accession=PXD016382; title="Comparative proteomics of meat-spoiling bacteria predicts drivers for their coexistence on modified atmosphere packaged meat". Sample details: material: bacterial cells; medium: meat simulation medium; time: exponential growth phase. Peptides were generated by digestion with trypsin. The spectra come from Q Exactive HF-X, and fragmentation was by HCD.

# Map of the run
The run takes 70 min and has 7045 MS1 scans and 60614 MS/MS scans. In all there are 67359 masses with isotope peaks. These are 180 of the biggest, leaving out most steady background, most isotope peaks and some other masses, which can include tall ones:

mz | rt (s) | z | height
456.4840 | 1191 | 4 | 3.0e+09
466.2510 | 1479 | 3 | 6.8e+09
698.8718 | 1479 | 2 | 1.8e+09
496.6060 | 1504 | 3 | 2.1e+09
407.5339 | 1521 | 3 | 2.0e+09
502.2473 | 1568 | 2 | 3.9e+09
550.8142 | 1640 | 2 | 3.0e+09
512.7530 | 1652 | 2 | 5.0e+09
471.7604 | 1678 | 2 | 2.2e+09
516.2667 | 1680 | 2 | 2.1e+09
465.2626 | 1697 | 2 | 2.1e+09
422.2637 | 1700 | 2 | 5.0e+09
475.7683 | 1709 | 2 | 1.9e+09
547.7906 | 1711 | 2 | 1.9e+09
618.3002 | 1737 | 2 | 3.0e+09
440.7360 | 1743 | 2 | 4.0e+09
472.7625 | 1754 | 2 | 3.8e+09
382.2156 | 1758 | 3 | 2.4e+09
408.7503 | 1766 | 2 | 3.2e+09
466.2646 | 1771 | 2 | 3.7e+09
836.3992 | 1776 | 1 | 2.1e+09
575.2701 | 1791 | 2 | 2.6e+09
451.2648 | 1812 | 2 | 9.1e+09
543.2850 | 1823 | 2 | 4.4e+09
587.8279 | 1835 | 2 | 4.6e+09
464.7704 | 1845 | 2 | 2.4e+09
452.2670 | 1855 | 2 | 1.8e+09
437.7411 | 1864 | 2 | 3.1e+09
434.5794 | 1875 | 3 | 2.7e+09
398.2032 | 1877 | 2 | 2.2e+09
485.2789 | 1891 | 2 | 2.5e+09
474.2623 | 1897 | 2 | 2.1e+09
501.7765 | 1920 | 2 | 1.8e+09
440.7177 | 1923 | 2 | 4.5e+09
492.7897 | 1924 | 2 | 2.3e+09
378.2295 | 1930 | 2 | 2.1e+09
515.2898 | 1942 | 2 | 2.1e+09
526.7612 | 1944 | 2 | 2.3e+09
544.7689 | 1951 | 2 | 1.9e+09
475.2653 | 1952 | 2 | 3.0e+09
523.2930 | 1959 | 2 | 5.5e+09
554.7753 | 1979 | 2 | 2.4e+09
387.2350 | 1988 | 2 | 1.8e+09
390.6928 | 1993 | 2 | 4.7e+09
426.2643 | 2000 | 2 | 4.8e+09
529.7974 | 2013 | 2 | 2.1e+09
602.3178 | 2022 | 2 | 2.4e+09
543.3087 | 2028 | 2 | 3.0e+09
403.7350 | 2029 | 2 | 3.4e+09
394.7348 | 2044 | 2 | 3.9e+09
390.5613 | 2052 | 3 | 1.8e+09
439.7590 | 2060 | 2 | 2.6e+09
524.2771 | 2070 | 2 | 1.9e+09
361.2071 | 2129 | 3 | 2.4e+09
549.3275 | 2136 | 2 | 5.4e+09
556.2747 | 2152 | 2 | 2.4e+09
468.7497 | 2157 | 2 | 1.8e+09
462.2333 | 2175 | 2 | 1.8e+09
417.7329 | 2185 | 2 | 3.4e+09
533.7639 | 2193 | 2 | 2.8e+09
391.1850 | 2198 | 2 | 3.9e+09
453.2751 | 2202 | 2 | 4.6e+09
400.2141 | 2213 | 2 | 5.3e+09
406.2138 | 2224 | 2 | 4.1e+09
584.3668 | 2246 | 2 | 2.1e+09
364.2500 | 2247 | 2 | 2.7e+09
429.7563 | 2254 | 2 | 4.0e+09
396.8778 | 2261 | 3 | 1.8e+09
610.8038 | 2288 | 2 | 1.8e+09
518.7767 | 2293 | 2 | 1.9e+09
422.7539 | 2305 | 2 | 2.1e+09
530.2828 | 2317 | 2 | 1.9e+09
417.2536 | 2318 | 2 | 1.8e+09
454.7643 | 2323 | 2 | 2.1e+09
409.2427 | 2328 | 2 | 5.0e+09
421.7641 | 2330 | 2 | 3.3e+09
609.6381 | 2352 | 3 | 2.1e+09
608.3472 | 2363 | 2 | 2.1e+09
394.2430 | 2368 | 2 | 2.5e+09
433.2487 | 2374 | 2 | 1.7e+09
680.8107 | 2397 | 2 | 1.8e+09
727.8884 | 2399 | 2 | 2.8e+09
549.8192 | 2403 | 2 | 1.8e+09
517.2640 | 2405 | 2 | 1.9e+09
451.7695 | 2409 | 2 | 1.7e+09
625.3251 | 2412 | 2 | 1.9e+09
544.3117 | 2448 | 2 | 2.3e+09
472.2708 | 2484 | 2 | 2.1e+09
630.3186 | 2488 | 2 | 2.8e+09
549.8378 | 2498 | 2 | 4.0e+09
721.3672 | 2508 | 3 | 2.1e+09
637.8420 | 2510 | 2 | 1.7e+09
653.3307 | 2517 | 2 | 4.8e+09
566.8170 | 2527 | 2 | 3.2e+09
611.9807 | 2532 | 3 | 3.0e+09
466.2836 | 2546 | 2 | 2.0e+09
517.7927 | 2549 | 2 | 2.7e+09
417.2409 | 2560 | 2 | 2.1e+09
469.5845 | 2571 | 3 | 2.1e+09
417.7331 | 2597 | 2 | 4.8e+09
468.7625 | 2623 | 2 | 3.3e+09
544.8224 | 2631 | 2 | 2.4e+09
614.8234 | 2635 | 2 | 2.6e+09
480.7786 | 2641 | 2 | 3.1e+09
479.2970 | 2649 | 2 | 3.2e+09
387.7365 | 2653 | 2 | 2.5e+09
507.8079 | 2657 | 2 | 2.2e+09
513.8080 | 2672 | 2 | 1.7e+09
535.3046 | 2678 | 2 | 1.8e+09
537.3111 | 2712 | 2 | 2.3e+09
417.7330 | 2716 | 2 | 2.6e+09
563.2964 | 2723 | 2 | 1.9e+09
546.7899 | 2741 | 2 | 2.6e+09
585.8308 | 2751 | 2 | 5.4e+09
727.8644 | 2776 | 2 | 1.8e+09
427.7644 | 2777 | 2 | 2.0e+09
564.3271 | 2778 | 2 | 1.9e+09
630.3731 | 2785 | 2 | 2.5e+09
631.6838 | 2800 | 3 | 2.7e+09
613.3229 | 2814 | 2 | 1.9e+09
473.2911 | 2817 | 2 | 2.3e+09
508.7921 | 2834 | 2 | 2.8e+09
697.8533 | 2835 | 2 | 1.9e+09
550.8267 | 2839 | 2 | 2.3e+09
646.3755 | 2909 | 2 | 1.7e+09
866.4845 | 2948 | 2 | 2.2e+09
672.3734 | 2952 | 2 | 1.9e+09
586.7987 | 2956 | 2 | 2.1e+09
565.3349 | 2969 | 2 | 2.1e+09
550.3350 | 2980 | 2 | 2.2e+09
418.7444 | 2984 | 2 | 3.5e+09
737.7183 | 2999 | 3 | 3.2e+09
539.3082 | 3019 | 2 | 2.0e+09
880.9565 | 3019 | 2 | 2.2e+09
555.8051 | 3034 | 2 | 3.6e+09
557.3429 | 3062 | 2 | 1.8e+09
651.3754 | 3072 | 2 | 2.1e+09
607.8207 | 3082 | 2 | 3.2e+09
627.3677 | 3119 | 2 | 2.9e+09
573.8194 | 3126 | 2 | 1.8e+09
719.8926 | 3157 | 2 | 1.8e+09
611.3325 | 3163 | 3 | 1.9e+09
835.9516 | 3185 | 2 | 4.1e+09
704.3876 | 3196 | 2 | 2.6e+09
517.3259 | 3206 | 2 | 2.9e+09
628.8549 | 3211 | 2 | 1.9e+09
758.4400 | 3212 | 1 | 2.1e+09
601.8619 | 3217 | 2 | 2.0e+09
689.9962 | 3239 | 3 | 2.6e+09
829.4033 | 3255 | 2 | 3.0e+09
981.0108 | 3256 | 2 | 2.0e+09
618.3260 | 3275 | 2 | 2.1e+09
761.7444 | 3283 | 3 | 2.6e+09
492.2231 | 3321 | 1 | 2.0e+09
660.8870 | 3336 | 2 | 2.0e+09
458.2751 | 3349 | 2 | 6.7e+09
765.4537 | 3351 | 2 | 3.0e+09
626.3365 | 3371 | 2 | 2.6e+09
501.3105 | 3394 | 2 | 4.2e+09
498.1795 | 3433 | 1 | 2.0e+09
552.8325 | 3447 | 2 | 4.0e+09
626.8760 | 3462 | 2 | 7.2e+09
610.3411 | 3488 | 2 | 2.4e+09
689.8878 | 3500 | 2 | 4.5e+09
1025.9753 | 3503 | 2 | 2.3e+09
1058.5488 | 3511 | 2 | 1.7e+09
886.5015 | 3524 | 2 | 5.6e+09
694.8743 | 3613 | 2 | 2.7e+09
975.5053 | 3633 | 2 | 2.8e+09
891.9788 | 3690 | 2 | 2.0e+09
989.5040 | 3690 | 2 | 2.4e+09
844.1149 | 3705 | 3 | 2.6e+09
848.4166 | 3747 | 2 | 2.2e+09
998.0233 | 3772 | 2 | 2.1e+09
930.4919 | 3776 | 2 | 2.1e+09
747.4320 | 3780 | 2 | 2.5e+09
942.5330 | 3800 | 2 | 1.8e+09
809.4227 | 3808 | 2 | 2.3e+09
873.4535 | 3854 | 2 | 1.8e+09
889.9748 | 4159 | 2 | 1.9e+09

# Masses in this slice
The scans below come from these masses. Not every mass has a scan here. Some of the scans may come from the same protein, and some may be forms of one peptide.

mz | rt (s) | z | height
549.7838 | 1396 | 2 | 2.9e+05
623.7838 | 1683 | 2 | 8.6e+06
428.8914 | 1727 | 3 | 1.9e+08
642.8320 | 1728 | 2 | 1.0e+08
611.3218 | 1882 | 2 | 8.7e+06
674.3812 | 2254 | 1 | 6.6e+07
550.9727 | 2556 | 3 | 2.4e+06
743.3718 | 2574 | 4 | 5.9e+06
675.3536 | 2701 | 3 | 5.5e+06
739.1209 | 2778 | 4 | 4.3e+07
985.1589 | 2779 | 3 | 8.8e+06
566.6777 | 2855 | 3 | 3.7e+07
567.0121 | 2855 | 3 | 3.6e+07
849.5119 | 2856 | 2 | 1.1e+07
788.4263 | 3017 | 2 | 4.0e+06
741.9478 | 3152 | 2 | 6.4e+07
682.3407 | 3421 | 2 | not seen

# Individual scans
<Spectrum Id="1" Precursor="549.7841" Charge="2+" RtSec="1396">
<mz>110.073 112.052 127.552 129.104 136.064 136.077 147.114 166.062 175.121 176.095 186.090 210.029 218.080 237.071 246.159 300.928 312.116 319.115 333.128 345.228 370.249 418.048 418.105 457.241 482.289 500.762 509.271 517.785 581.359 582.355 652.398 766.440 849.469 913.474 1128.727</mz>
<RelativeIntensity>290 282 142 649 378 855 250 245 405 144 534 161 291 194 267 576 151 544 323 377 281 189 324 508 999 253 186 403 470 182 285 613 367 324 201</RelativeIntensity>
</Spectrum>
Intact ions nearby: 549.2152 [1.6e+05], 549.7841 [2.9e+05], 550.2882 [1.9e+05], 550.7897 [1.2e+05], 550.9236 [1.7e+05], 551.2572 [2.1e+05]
Fragment ions:
* 482.289 = y4
* 766.440 = y7
* 186.090 = b2
* 457.241 = y8²⁺
* 581.359 = y5
* 175.121 = y1
* 517.785 = parent-CH4SO²⁺
* 345.228 = y3
* 913.474 = y8
* 333.128 = b3
* 110.073 = H immonium
* 652.398 = y6
* 246.159 = y2
Best match: GQM(+15.99)NAVHVAR, probability 99%

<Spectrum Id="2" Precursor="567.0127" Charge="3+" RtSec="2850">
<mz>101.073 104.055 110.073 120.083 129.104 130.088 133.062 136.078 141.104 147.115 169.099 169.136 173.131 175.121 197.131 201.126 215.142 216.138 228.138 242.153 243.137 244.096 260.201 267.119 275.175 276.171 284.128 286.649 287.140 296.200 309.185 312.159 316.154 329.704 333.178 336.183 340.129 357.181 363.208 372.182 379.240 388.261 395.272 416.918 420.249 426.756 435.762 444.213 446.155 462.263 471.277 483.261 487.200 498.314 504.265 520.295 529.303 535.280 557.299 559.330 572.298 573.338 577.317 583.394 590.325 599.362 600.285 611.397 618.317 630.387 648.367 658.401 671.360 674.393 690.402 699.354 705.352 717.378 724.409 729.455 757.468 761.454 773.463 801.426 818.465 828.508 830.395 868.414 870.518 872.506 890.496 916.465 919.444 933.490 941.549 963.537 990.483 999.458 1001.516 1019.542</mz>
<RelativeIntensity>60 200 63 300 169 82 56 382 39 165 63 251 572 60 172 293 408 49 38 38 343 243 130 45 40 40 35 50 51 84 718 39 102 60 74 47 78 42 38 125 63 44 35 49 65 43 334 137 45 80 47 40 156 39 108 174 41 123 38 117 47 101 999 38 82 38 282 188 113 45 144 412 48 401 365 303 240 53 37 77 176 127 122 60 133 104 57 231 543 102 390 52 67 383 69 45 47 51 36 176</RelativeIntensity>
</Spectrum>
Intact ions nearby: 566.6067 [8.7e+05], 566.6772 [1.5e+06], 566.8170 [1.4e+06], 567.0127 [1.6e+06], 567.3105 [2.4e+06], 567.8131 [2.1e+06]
Fragment ions:
* 870.518 = y8
* 658.401 = b6
* 674.393 = y6
* 435.762 = y8²⁺
* 120.083 = F immonium
* 757.468 = b7
* 129.104 = y1-H2O
* 147.115 = y1
* 773.463 = y7
* 559.330 = b5
* 828.508 = b8
* 573.338 = y5
* 296.200 = int(PVV)
* 130.088 = y1-NH3
* 941.549 = y9
* 379.240 = b7²⁺
* 101.073 = Q immonium
* 329.704 = b6²⁺
* 287.140 = int(TGQ)
* 216.138 = b2
* 471.277 = y9²⁺
* 388.261 = y3
* 426.756 = y8-H2O²⁺
* 483.261 = int(PVTGQ)
* 275.175 = y2
* 498.314 = y4-H2O
* 363.208 = b3
* 395.272 = int(PVVV)
Best match: SKFPVVVAPVTGQLQK picked at isotope +1, probability 99%

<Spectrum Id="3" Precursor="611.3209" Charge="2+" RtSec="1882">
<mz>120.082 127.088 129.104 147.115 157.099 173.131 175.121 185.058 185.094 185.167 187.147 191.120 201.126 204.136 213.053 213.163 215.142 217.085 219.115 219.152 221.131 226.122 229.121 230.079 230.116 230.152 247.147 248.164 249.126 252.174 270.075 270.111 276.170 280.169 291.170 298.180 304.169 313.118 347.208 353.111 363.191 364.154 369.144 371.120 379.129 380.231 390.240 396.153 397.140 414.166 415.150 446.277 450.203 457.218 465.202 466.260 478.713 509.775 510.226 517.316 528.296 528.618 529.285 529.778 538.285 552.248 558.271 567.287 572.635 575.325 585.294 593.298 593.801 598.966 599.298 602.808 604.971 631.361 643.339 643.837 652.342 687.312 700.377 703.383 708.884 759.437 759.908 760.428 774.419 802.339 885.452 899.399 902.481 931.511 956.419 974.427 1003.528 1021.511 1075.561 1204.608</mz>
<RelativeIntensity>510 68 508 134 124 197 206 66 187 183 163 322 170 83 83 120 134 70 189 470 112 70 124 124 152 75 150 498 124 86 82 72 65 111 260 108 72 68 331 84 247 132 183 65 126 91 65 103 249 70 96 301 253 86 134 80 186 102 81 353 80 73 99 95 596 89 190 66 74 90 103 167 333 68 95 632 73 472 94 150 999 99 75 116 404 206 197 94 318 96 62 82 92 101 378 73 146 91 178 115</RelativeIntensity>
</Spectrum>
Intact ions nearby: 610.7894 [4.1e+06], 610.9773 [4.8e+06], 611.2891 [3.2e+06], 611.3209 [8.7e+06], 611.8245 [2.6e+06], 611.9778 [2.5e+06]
Fragment ions:
* 602.808 = parent-NH3²⁺
* 120.082 = F immonium
* 129.104 = y1-H2O
* 191.120 = a2
* 774.419 = y8
* 291.170 = y3
* 219.115 = b2
* 1003.528 = y10
* 147.115 = y1
* 703.383 = y7
* 902.481 = y9
* 575.325 = y6
* 204.136 = y2
* 567.287 = y11-NH3²⁺
* 390.240 = y4
* 885.452 = y9-NH3
Best match: AFTQAQNAVSGK, probability 98%

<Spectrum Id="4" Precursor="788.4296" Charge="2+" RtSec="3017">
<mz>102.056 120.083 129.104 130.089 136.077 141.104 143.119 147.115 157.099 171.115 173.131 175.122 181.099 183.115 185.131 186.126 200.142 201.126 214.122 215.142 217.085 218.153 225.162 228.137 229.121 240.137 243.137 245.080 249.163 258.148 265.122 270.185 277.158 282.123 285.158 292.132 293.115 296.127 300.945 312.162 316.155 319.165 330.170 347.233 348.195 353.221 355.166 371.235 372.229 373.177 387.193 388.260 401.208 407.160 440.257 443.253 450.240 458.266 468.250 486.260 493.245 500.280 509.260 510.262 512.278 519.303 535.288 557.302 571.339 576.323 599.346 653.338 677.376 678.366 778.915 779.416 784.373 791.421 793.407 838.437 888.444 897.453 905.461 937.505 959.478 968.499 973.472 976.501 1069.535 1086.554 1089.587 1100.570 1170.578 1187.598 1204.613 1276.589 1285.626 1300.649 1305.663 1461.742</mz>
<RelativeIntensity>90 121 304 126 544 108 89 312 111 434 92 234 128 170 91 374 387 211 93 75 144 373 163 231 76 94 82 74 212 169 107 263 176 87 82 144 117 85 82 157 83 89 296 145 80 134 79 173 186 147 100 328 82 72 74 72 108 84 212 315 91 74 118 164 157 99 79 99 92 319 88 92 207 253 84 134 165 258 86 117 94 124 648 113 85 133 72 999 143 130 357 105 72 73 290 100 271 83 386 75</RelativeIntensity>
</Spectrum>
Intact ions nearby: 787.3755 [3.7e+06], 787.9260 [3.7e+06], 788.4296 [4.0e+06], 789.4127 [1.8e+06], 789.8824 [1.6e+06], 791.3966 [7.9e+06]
Fragment ions:
* 976.501 = y10
* 905.461 = y9
* 171.115 = b2
* 200.142 = y2-H2O
* 1305.663 = y13
* 218.153 = y2
* 1089.587 = y11
* 388.260 = y4
* 576.323 = y6
* 486.260 = b5
* 147.115 = y1
* 129.104 = y1-H2O
* 330.170 = int(TDL)
* 1204.613 = y12
* 270.185 = b3
* 791.421 = y8
* 468.250 = b5-H2O
* 201.126 = y2-NH3
* 677.376 = y7
* 371.235 = b4
* 258.148 = int(GVT)
* 312.162 = int(TDL-H2O)
* 373.177 = int(GVTD)
* 217.085 = int(TD)
* 353.221 = b4-H2O
* 779.416 = parent-NH3²⁺
* 130.089 = y1-NH3
* 157.099 = int(GV)
* 519.303 = y5
* 888.444 = y9-NH3
* 240.137 = int(GVT-H2O)
* 653.338 = y13²⁺
* 185.131 = int(LA)
* 143.119 = a2
* 599.346 = b6
* 959.478 = y10-NH3
* 458.266 = a5
* 778.915 = parent-H2O²⁺
* 316.155 = int(VTD)
* 401.208 = int(TDLA)
* 229.121 = int(DL)
* 1461.742 = y15
* 1187.598 = b12
Best match: IGVTDLANNTGMGLAK picked at isotope +1, probability 99%

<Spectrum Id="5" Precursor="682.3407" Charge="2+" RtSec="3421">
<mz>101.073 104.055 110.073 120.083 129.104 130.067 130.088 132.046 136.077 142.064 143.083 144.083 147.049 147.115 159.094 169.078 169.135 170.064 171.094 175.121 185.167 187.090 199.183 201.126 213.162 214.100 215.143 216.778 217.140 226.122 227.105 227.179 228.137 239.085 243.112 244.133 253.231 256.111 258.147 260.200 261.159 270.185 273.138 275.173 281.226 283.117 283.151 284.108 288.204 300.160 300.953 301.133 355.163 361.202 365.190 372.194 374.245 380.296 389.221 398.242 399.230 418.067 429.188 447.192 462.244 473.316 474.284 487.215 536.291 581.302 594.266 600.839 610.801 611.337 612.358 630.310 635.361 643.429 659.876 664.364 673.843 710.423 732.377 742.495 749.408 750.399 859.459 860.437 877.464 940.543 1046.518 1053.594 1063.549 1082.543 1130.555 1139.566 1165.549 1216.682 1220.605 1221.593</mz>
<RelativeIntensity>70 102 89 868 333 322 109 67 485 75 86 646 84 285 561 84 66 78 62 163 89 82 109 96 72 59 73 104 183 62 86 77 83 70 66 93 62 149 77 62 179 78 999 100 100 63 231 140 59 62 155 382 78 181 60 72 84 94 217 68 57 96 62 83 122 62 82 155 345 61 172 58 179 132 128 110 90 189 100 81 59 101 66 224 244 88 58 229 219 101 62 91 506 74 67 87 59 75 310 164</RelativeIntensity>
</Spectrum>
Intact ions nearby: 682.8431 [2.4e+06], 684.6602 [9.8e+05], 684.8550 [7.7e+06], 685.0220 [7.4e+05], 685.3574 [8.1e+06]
Fragment ions:
* 273.138 = a2
* 120.083 = F immonium
* 159.094 = W immonium
* 1063.549 = y8
* 301.133 = b2
* 536.291 = y4
* 129.104 = y1-H2O
* 147.115 = y1
* 749.408 = y6
* 860.437 = y7-NH3
* 877.464 = y7
* 389.221 = y3
* 487.215 = b3
* 284.108 = b2-NH3
* 130.088 = y1-NH3
* 275.173 = y2
* 635.361 = y5
* 258.147 = y2-NH3
* 372.194 = y3-NH3
* 101.073 = Q immonium
* 732.377 = y6-NH3
* 1046.518 = y8-NH3
Best match: NWWQNVFNQK, probability 99%

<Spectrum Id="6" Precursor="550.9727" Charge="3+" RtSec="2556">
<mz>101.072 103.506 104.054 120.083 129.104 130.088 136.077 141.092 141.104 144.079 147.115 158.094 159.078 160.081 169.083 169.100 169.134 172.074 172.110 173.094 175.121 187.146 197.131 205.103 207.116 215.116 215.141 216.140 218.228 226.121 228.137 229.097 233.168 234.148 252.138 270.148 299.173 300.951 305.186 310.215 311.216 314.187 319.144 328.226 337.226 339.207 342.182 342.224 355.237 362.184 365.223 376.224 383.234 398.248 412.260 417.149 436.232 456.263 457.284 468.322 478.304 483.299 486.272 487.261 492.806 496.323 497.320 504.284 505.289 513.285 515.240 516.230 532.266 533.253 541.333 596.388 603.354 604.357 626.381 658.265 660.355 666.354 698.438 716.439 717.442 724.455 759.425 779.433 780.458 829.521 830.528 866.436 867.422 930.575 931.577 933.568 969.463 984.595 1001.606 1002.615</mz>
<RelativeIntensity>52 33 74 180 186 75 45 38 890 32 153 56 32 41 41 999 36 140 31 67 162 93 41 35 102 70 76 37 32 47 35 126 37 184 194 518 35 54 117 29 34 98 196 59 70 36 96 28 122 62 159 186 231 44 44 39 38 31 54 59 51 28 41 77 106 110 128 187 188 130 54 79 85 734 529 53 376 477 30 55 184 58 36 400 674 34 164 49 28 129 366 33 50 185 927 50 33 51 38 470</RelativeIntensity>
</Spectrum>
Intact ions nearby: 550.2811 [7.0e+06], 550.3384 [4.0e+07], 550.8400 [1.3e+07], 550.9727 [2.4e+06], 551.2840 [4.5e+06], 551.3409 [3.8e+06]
Fragment ions: none
Best match: none found

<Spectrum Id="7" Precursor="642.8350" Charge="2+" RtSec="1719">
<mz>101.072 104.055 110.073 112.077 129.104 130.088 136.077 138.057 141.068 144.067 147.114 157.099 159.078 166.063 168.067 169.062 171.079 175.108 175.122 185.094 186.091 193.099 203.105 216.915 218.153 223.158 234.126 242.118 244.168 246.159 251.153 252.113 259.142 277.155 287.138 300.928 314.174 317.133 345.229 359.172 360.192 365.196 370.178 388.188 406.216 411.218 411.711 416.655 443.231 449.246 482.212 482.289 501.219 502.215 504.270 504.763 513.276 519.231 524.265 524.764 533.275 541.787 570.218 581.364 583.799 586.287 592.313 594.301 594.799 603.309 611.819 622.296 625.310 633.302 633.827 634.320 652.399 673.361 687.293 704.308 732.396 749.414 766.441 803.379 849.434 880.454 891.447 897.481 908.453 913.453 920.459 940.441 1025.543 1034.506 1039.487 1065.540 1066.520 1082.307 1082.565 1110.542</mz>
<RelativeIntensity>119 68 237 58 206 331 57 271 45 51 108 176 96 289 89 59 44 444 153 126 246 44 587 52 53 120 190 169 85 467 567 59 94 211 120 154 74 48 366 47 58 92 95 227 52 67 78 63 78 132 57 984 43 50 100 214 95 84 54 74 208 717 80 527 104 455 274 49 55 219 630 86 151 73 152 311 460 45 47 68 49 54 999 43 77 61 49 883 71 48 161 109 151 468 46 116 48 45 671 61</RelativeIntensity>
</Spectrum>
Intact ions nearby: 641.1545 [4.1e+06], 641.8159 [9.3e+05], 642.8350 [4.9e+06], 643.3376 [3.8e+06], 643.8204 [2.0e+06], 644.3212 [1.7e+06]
Compared with scan 1, this peptide measures about 186.10 Da heavier. Shared peaks include scan 1's y1, y2, y3, y4, y5, y6 and y7. Moved by the same mass: scan 1's b3 to 519.231 (b5 here).
Fragment ions:
* 766.441 = y7
* 482.289 = y4
* 897.481 = y8
* 541.787 = y10²⁺
* 1082.565 = y10
* 203.105 = b2
* 581.364 = y5
* 246.159 = y2
* 652.399 = y6
* 175.108 = a2
* 345.229 = y3
* 634.320 = parent-NH3²⁺
* 592.313 = y11²⁺
* 186.091 = int(GQ)
* 110.073 = H immonium
* 388.188 = b4
* 504.763 = y9-NH3²⁺
* 533.275 = y10-NH3²⁺
* 242.118 = b3-H2O
* 175.122 = y1
* 633.827 = parent-H2O²⁺
* 1025.543 = y9
* 449.246 = y8²⁺
* 185.094 = b2-H2O
* 287.138 = int(TGQ)
* 101.072 = Q immonium
* 1065.540 = y10-NH3
* 940.441 = b9
* 583.799 = y11-NH3²⁺
* 159.078 = int(TG)
* 370.178 = b4-H2O
* 513.276 = y9²⁺
* 519.231 = b5
* 104.055 = M immonium
* 704.308 = b7
* 1110.542 = b11
* 880.454 = y8-NH3
* 360.192 = a4
* 749.414 = y7-NH3
* 317.133 = int(GQM)
* 687.293 = b7-NH3
* 141.068 = int(TG-H2O)
* 501.219 = b5-H2O
* 803.379 = b8
Best match: TTGQMNAVHVAR, probability 99%

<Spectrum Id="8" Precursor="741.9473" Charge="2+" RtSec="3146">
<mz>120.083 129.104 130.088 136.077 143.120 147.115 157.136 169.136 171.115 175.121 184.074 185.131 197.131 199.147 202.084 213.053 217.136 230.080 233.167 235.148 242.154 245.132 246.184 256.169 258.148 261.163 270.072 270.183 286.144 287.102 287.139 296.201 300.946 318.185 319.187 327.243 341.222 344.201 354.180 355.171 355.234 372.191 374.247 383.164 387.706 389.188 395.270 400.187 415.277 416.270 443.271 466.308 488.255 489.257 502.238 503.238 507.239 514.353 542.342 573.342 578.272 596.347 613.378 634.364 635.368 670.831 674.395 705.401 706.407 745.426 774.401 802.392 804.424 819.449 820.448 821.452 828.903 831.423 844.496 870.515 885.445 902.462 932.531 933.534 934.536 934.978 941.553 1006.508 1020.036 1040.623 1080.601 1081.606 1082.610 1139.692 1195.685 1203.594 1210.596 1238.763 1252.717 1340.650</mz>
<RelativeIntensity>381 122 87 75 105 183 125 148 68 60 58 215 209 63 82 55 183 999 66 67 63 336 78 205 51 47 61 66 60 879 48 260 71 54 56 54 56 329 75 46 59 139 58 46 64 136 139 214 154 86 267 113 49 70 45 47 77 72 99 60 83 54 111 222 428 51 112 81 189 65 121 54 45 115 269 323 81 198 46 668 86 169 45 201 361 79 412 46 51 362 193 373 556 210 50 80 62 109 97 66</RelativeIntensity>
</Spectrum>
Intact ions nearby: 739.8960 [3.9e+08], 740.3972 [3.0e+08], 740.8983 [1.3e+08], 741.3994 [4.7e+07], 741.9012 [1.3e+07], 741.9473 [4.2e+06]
Fragment ions:
* 870.515 = y8
* 941.553 = y9
* 120.083 = F immonium
* 1040.623 = y10
* 245.132 = b2
* 344.201 = b3
* 443.271 = b4
* 296.201 = int(PVV)
* 1139.692 = y11
* 147.115 = y1
* 217.136 = a2
* 415.277 = a4
* 395.270 = int(PVVV)
* 129.104 = y1-H2O
* 466.308 = int(PVVVA)
* 674.395 = y6
* 613.378 = b6
* 1238.763 = y12
* 542.342 = b5
* 130.088 = y1-NH3
* 270.183 = int(VVA)
* 573.342 = y5
* 596.347 = int(PVTGQL)
* 258.148 = y2-NH3
* 287.139 = int(TGQ)
Best match: FPVVVAPVTGQLQK, probability 99%
Likely interfering peptide: IAAVVLSTQHDEDVTLDQLR (3+), giving y1 175.121, b2 185.131, b3 256.169, y6 745.426, y7 844.496, y10 1203.594

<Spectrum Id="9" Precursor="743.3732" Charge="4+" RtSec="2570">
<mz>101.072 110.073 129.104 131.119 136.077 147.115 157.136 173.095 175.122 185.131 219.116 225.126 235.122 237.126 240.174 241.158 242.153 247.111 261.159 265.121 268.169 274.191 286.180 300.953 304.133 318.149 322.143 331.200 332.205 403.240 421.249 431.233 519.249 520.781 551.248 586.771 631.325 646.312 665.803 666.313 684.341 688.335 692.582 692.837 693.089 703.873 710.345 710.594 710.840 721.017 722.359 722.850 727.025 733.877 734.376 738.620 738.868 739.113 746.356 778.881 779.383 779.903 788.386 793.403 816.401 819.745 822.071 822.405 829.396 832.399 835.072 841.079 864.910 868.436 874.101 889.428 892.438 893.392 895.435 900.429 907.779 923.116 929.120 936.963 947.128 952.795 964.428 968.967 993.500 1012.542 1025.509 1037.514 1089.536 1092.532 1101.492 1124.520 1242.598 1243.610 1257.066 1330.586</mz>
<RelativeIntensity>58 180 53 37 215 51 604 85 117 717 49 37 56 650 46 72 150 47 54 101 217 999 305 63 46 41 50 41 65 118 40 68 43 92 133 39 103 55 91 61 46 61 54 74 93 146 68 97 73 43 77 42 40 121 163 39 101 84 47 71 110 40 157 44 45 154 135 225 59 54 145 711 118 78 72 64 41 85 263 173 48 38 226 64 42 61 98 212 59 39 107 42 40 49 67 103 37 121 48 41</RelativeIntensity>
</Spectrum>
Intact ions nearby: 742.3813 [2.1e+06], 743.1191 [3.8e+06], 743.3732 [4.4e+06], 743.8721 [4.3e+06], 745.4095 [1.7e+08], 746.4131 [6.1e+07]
Fragment ions:
* 274.191 = y2
* 185.131 = b2
* 841.079 = y24³⁺
* 237.126 = int(TY-CO)
* 157.136 = a2
* 286.180 = b3
* 895.435 = y25³⁺
* 929.120 = y26³⁺
* 822.405 = y23³⁺ iso1
* 268.169 = b3-H2O
* 136.077 = Y immonium
* 968.967 = y18²⁺
* 110.073 = H immonium
* 900.429 = y17²⁺
* 788.386 = y22³⁺
* 242.153 = int(QL)
* 822.071 = y23³⁺
* 551.248 = y9²⁺
* 864.910 = y16²⁺
* 175.122 = y1
* 779.383 = y14²⁺ iso1
* 1025.509 = y19²⁺
* 631.325 = y5
* 265.121 = int(TY)
* 738.868 = parent-NH3⁴⁺
* 964.428 = y8
* 665.803 = y12²⁺
* 173.095 = int(AT)
* 893.392 = y7
* 739.113 = parent-NH3⁴⁺ iso1
* 868.436 = y17-CH4SO²⁺
* 778.881 = y14²⁺
* 431.233 = b4-H2O
* 1101.492 = y9
* 936.963 = y18-CH4SO²⁺
* 952.795 = y27³⁺
* 829.396 = y7-CH4SO
* 101.072 = Q immonium
* 646.312 = y18³⁺
* 322.143 = int(TYG)
* 746.356 = y6
* 247.111 = int(TY-H2O)
* 304.133 = int(TYG-H2O)
* 519.249 = y9-CH4SO²⁺
* 1330.586 = y12
* 1089.536 = y20²⁺
* 738.620 = parent-H2O⁴⁺
* 586.771 = y10²⁺
Best match: LATYGTGQQLHAGDLIGTAHAM(+15.99)DQNDVR picked at isotope +1, probability 98%

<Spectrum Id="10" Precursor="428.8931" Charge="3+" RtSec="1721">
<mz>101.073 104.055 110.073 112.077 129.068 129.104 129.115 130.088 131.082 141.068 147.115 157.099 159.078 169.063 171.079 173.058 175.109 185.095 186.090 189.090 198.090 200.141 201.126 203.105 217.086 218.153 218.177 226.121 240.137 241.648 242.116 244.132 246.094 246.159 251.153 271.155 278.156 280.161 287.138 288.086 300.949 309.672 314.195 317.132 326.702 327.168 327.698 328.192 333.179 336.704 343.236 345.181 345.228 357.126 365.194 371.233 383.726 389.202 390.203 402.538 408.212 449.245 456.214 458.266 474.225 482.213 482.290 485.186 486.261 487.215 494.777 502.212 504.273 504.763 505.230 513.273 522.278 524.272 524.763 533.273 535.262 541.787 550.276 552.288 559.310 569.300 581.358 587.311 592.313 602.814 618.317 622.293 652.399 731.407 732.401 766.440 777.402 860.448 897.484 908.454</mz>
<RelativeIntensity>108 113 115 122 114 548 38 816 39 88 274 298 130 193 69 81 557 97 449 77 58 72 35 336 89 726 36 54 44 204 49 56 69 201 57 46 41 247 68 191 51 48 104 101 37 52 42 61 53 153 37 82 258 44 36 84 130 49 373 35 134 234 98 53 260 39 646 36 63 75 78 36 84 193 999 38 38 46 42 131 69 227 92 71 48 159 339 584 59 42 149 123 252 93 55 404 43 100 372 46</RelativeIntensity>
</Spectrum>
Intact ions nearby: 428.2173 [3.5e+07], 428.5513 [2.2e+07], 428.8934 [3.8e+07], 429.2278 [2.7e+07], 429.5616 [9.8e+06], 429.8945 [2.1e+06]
Same neutral mass as scan 7, at another charge and at about the same time. Shared peaks include that scan's y5, y6, y7, y8, y8²⁺, y9²⁺, y10²⁺ and y11²⁺.
Fragment ions:
* 482.290 = y4
* 175.109 = a2
* 766.440 = y7
* 897.484 = y8
* 581.358 = y5
* 203.105 = b2
* 345.228 = y3
* 652.399 = y6
* 449.245 = y8²⁺
* 541.787 = y10²⁺
* 241.648 = y4²⁺
* 246.159 = y2
* 504.763 = y9-NH3²⁺
* 533.273 = y10-NH3²⁺
* 383.726 = y7²⁺
* 110.073 = H immonium
* 104.055 = M immonium
* 101.073 = Q immonium
* 317.132 = int(GQM)
* 185.095 = b2-H2O
* 287.138 = int(TGQ)
* 592.313 = y11²⁺
* 242.116 = b3-H2O
* 513.273 = y9²⁺
* 129.115 = R immonium
* 326.702 = y6²⁺
Best match: TTGQMNAVHVAR, probability 99%

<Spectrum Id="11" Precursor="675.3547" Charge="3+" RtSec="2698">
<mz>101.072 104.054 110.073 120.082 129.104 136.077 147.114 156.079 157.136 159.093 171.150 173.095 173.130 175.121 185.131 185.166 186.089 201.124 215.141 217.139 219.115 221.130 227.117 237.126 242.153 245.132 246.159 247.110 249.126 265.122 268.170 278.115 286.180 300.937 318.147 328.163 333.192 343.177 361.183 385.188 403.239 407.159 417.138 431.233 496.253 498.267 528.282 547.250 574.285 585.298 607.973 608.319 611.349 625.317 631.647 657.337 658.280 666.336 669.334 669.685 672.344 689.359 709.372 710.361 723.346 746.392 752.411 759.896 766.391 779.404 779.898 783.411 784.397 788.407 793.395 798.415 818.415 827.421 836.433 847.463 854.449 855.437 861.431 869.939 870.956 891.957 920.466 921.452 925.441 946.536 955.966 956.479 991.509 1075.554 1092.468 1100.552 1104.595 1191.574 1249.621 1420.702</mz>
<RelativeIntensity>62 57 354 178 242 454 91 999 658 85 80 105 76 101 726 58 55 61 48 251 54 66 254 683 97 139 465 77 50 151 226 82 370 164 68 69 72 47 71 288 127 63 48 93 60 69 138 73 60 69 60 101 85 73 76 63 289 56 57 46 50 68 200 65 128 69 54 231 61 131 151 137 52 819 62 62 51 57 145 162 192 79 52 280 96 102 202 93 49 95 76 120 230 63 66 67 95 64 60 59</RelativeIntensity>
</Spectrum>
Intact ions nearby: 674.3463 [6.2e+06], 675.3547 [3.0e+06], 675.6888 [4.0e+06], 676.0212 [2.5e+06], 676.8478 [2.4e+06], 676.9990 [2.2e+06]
Fragment ions:
* 156.079 = y1
* 788.407 = y16²⁺
* 185.131 = b2
* 237.126 = int(TY-CO)
* 157.136 = a2
* 136.077 = Y immonium
* 286.180 = b3
* 110.073 = H immonium
* 385.188 = y4
* 869.939 = y17²⁺
* 227.117 = y2
* 759.896 = y15²⁺
* 991.509 = y10
* 268.170 = b3-H2O
* 920.466 = y18²⁺
* 709.372 = y14²⁺
* 854.449 = y9
* 265.122 = int(TY)
* 779.898 = y16-NH3²⁺
* 836.433 = y9-H2O
* 783.411 = y8
* 779.404 = y16-H2O²⁺
* 173.095 = int(AT)
* 608.319 = y12-NH3²⁺
* 242.153 = int(QL)
* 1104.595 = y11
* 431.233 = b4-H2O
* 247.110 = int(TY-H2O)
* 328.163 = y3
* 101.072 = Q immonium
* 496.253 = y10²⁺
* 186.089 = int(GQ)
* 861.431 = y17-NH3²⁺
* 672.344 = y13-NH3²⁺
* 669.685 = parent-NH3³⁺
Best match: LATYGTGQQLHAGDLIGTAH, probability 99%

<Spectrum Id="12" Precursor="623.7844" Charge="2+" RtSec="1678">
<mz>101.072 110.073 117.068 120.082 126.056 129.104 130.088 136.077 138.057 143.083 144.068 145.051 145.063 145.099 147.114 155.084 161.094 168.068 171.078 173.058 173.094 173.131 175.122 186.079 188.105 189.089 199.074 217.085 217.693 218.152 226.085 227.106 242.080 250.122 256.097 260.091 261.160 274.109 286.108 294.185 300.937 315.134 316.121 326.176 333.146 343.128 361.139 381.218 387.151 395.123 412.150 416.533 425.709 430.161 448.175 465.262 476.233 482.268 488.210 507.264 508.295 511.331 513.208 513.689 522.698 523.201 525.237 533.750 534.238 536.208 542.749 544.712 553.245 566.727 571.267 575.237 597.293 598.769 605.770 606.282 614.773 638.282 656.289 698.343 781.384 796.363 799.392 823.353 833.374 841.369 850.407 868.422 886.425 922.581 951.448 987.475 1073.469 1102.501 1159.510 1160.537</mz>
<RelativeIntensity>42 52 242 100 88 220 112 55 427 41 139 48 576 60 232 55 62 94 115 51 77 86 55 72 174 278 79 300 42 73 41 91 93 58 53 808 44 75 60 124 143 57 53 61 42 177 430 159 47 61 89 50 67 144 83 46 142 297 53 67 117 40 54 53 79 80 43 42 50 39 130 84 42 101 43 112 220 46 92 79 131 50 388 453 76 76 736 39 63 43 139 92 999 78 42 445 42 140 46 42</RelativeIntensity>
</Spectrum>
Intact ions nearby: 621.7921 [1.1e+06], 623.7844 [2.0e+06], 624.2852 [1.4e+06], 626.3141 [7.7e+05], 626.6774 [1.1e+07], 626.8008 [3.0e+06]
Fragment ions:
* 886.425 = y8
* 260.091 = b3
* 799.392 = y7
* 145.063 = b2
* 698.343 = y6
* 987.475 = y9
* 361.139 = b4
* 217.085 = int(DT)
* 482.268 = y4
* 189.089 = int(TS)
* 117.068 = a2
* 147.114 = y1
* 129.104 = y1-H2O
* 597.293 = y5
* 343.128 = b4-H2O
* 381.218 = y3
* 430.161 = b5-H2O
* 1102.501 = y10
* 614.773 = parent-H2O²⁺
* 542.749 = y10-H2O²⁺
* 294.185 = y2
* 171.078 = int(TS-H2O)
* 130.088 = y1-NH3
* 120.082 = F immonium
* 242.080 = b3-H2O
* 868.422 = y8-H2O
* 448.175 = b5
* 199.074 = int(DT-H2O)
* 781.384 = y7-H2O
* 274.109 = int(GDT)
* 161.094 = int(TS-CO)
* 256.097 = int(GDT-H2O)
* 173.058 = int(GD)
* 571.267 = y11-H2O²⁺
* 333.146 = a4
Best match: SGDTSTTDTSFK, probability 99%

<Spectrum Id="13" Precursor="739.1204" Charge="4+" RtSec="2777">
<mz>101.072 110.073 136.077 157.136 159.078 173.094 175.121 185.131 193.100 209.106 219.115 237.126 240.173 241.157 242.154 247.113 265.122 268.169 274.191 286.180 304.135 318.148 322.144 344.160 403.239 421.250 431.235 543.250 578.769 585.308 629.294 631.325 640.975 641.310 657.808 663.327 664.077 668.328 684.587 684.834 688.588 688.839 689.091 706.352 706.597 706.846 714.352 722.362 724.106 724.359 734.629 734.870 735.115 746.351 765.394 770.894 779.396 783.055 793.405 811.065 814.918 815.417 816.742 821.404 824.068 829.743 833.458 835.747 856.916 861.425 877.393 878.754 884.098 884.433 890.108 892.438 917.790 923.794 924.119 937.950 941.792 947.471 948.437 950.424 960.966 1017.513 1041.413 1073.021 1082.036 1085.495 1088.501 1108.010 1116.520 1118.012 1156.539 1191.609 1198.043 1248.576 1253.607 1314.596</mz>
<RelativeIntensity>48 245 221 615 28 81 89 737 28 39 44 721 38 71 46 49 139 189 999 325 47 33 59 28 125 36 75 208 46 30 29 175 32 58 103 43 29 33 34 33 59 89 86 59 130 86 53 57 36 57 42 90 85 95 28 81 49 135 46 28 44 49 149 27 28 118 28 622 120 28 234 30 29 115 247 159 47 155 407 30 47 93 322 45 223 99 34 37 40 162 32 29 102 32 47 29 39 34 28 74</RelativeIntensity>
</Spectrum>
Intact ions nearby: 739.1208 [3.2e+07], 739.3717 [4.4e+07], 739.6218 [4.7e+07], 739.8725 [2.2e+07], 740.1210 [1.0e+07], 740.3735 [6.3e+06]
Against scan 11, this peptide measures about 929.41 Da heavier. The peaks in common include scan 11's b2 and b3. Shifted by that mass, divided by the ion's charge: that scan's y1 to 1085.495 (y9 here), y2 to 1156.539 (y10 here), y4 to 1314.596 (y12 here), y10²⁺ to 960.966 (y18²⁺ here).
Fragment ions:
* 274.191 = y2
* 185.131 = b2
* 237.126 = int(TY-CO)
* 835.747 = y24³⁺
* 157.136 = a2
* 286.180 = b3
* 948.437 = y8
* 890.108 = y25³⁺
* 110.073 = H immonium
* 877.393 = y7
* 960.966 = y18²⁺
* 136.077 = Y immonium
* 543.250 = y9²⁺
* 268.169 = b3-H2O
* 631.325 = y5
* 1085.495 = y9
* 892.438 = y17²⁺
* 923.794 = y26³⁺
* 816.742 = y23³⁺
* 265.122 = int(TY)
* 783.055 = y22³⁺
* 856.916 = y16²⁺
* 657.808 = y12²⁺
* 1017.513 = y19²⁺
* 746.351 = y6
* 947.471 = y27³⁺
* 734.870 = parent-NH3⁴⁺
* 175.121 = y1
* 735.115 = parent-NH3⁴⁺ iso1
* 770.894 = y14²⁺
* 173.094 = int(AT)
* 431.235 = b4-H2O
* 1314.596 = y12
* 322.144 = int(TYG)
* 641.310 = y18³⁺ iso1
* 714.352 = y13²⁺
* 247.113 = int(TY-H2O)
* 101.072 = Q immonium
* 304.135 = int(TYG-H2O)
* 1156.539 = y10
* 242.154 = int(QL)
* 578.769 = y10²⁺
* 209.106 = int(HA)
* 1073.021 = y20-NH3²⁺
* 640.975 = y18³⁺
* 629.294 = y11²⁺
* 159.078 = int(GT)
* 344.160 = int(GTGQ)
Best match: LATYGTGQQLHAGDLIGTAHAMDQNDVR, probability 99%

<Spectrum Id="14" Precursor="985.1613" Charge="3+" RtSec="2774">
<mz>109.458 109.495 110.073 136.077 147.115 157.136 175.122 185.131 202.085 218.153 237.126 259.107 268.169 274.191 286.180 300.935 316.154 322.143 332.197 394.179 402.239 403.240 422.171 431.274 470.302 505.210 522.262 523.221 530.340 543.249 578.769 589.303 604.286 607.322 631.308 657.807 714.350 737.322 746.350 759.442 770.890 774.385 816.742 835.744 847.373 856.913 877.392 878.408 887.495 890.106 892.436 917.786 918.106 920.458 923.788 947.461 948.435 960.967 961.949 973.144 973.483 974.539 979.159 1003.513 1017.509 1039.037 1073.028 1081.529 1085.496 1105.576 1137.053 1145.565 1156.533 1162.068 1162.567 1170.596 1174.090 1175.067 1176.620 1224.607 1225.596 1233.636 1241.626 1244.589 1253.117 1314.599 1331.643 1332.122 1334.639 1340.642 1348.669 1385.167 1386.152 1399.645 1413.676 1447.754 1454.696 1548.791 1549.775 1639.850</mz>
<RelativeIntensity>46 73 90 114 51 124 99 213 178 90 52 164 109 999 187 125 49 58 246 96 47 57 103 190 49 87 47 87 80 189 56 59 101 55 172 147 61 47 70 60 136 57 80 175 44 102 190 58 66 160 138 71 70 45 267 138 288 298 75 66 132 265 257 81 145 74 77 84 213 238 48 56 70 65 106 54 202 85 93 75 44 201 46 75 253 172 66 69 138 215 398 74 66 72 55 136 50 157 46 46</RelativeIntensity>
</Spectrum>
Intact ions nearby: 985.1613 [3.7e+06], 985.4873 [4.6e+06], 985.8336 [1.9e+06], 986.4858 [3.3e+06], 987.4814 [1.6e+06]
Same neutral mass as scan 13, at another charge and at about the same time. The peaks in common include scan 13's y14²⁺, y16²⁺, y17²⁺, y18²⁺, y19²⁺, y25³⁺, y26³⁺ and y27³⁺.
Fragment ions:
* 274.191 = y2
* 960.967 = y18²⁺
* 948.435 = y8
* 923.788 = y26³⁺
* 979.159 = parent-H2O³⁺
* 1253.117 = y24²⁺
* 1340.642 = b26²⁺
* 185.131 = b2
* 1085.496 = y9
* 1174.090 = y22²⁺
* 877.392 = y7
* 543.249 = y9²⁺
* 286.180 = b3
* 1314.599 = y12
* 890.106 = y25³⁺
* 657.807 = y12²⁺
* 1017.509 = y19²⁺
* 1334.639 = y25²⁺
* 947.461 = y27³⁺
* 892.436 = y17²⁺
* 770.890 = y14²⁺
* 157.136 = a2
* 136.077 = Y immonium
* 268.169 = b3-H2O
* 1162.567 = b23²⁺ iso1
* 856.913 = y16²⁺
* 175.122 = y1
* 110.073 = H immonium
* 1081.529 = y20²⁺
* 1003.513 = b20²⁺
* 1073.028 = y20-NH3²⁺
* 1224.607 = y23²⁺
* 1244.589 = y24-NH3²⁺
* 1385.167 = y26²⁺
* 1039.037 = b21²⁺
* 746.350 = y6
* 1156.533 = y10
* 1332.122 = b26-NH3²⁺
* 1331.643 = b26-H2O²⁺
* 1162.068 = b23²⁺
* 714.350 = y13²⁺
* 589.303 = b6-H2O
* 322.143 = int(TYG)
* 774.385 = b8-H2O
* 1145.565 = y21²⁺
* 578.769 = y10²⁺
* 607.322 = b6
* 1413.676 = b14
* 1170.596 = b11
* 1137.053 = y21-NH3²⁺
* 1241.626 = b12
* 1639.850 = b16
* 920.458 = b9
Best match: LATYGTGQQLHAGDLIGTAHAMDQNDVR, probability 99%

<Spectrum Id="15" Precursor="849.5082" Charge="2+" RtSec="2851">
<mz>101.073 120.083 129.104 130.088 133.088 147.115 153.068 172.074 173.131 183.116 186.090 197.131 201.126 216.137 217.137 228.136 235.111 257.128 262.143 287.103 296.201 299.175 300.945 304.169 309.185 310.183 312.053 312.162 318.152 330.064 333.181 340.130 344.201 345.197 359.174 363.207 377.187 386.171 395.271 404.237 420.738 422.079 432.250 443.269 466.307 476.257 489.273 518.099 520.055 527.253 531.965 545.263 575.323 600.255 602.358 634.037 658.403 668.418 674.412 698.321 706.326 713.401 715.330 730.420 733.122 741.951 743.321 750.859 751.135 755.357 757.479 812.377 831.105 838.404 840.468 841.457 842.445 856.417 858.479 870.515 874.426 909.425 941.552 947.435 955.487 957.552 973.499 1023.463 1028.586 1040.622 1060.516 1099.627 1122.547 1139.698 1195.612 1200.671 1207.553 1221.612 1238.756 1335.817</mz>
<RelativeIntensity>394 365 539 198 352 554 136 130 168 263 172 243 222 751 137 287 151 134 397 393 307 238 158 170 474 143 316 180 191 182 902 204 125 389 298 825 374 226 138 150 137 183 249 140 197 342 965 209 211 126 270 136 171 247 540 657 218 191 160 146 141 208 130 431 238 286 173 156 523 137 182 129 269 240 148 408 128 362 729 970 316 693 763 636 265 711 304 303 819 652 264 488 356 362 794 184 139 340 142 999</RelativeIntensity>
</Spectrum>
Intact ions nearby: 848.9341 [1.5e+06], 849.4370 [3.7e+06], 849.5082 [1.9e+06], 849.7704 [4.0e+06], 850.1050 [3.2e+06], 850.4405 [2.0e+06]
Relative to scan 8, this peptide measures about 215.12 Da heavier. Recurring here: that scan's y1, y8, y9, y10, y11 and y12. Moved by the same mass: that scan's b4 to 658.403 (b6 here).
Fragment ions:
* 1335.817 = y13
* 870.515 = y8
* 363.207 = b3
* 941.552 = y9
* 216.137 = b2
* 1040.622 = y10
* 147.115 = y1
* 129.104 = y1-H2O
* 101.073 = Q immonium
* 345.197 = b3-H2O
* 120.083 = F immonium
* 1139.698 = y11
* 296.201 = int(PVV)
* 741.951 = y14²⁺
* 299.175 = int(GQL)
* 658.403 = b6
* 130.088 = y1-NH3
* 466.307 = int(PVVVA)
* 668.418 = y13²⁺
* 1238.756 = y12
* 443.269 = int(FPVV)
* 395.271 = int(PVVV)
* 344.201 = int(FPV)
Best match: SKFPVVVAPVTGQLQK, probability 90%
Likely interfering peptide: NGGNFM(+15.99)IGGDDAQAWK (2+), giving b2 172.074, y3 404.237, y9 947.435, y10 1060.516, y11 1207.553

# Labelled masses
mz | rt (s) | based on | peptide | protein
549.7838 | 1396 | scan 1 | GQM(+15.99)NAVHVAR | Phosphotransferase system IIA component (A0ABP2B257)
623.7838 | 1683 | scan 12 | SGDTSTTDTSFK | Peptide ABC transporter permease (A0A9Q3XTP4)
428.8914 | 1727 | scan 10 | TTGQMNAVHVAR | Phosphotransferase system IIA component (A0ABP2B257)
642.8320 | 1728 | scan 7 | TTGQMNAVHVAR | Phosphotransferase system IIA component (A0ABP2B257)
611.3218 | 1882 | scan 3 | AFTQAQNAVSGK | Peptide ABC transporter permease (A0A9Q3XTP4)
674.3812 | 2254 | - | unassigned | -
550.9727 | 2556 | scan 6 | unassigned | -
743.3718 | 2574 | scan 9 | LATYGTGQQLHAGDLIGTAHAM(+15.99)DQNDVR picked at isotope +1 | Phosphotransferase system IIA component (A0ABP2B257)
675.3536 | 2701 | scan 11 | LATYGTGQQLHAGDLIGTAH | Phosphotransferase system IIA component (A0ABP2B257)
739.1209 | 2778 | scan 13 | LATYGTGQQLHAGDLIGTAHAMDQNDVR | Phosphotransferase system IIA component (A0ABP2B257)
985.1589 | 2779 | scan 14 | LATYGTGQQLHAGDLIGTAHAMDQNDVR | Phosphotransferase system IIA component (A0ABP2B257)
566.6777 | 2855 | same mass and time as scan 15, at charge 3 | SKFPVVVAPVTGQLQK | Phosphotransferase system IIA component (A0ABP2B257)
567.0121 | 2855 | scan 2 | SKFPVVVAPVTGQLQK picked at isotope +1 | Phosphotransferase system IIA component (A0ABP2B257)
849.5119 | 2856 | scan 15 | SKFPVVVAPVTGQLQK | Phosphotransferase system IIA component (A0ABP2B257)
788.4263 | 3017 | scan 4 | IGVTDLANNTGMGLAK picked at isotope +1 | Peptide ABC transporter permease (A0A9Q3XTP4)
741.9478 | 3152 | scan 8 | FPVVVAPVTGQLQK | Phosphotransferase system IIA component (A0ABP2B257)
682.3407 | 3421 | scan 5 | NWWQNVFNQK | Phosphotransferase system IIA component (A0ABP2B257)

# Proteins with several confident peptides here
- Scans 1, 2, 5, 7, 8, 9, 10, 11, 13, 14 and 15: 7 peptides of Phosphotransferase system IIA component (C122C_0309, A0ABP2B257). These scans cover residues 2-11, 19-30, 32-47 and 112-139 of its 173 residues.
- Scans 3, 4 and 12: 3 peptides of Peptide ABC transporter permease (KIJ12_01830, A0A9Q3XTP4). These scans cover residues 69-80, 104-119 and 148-159 of its 690 residues.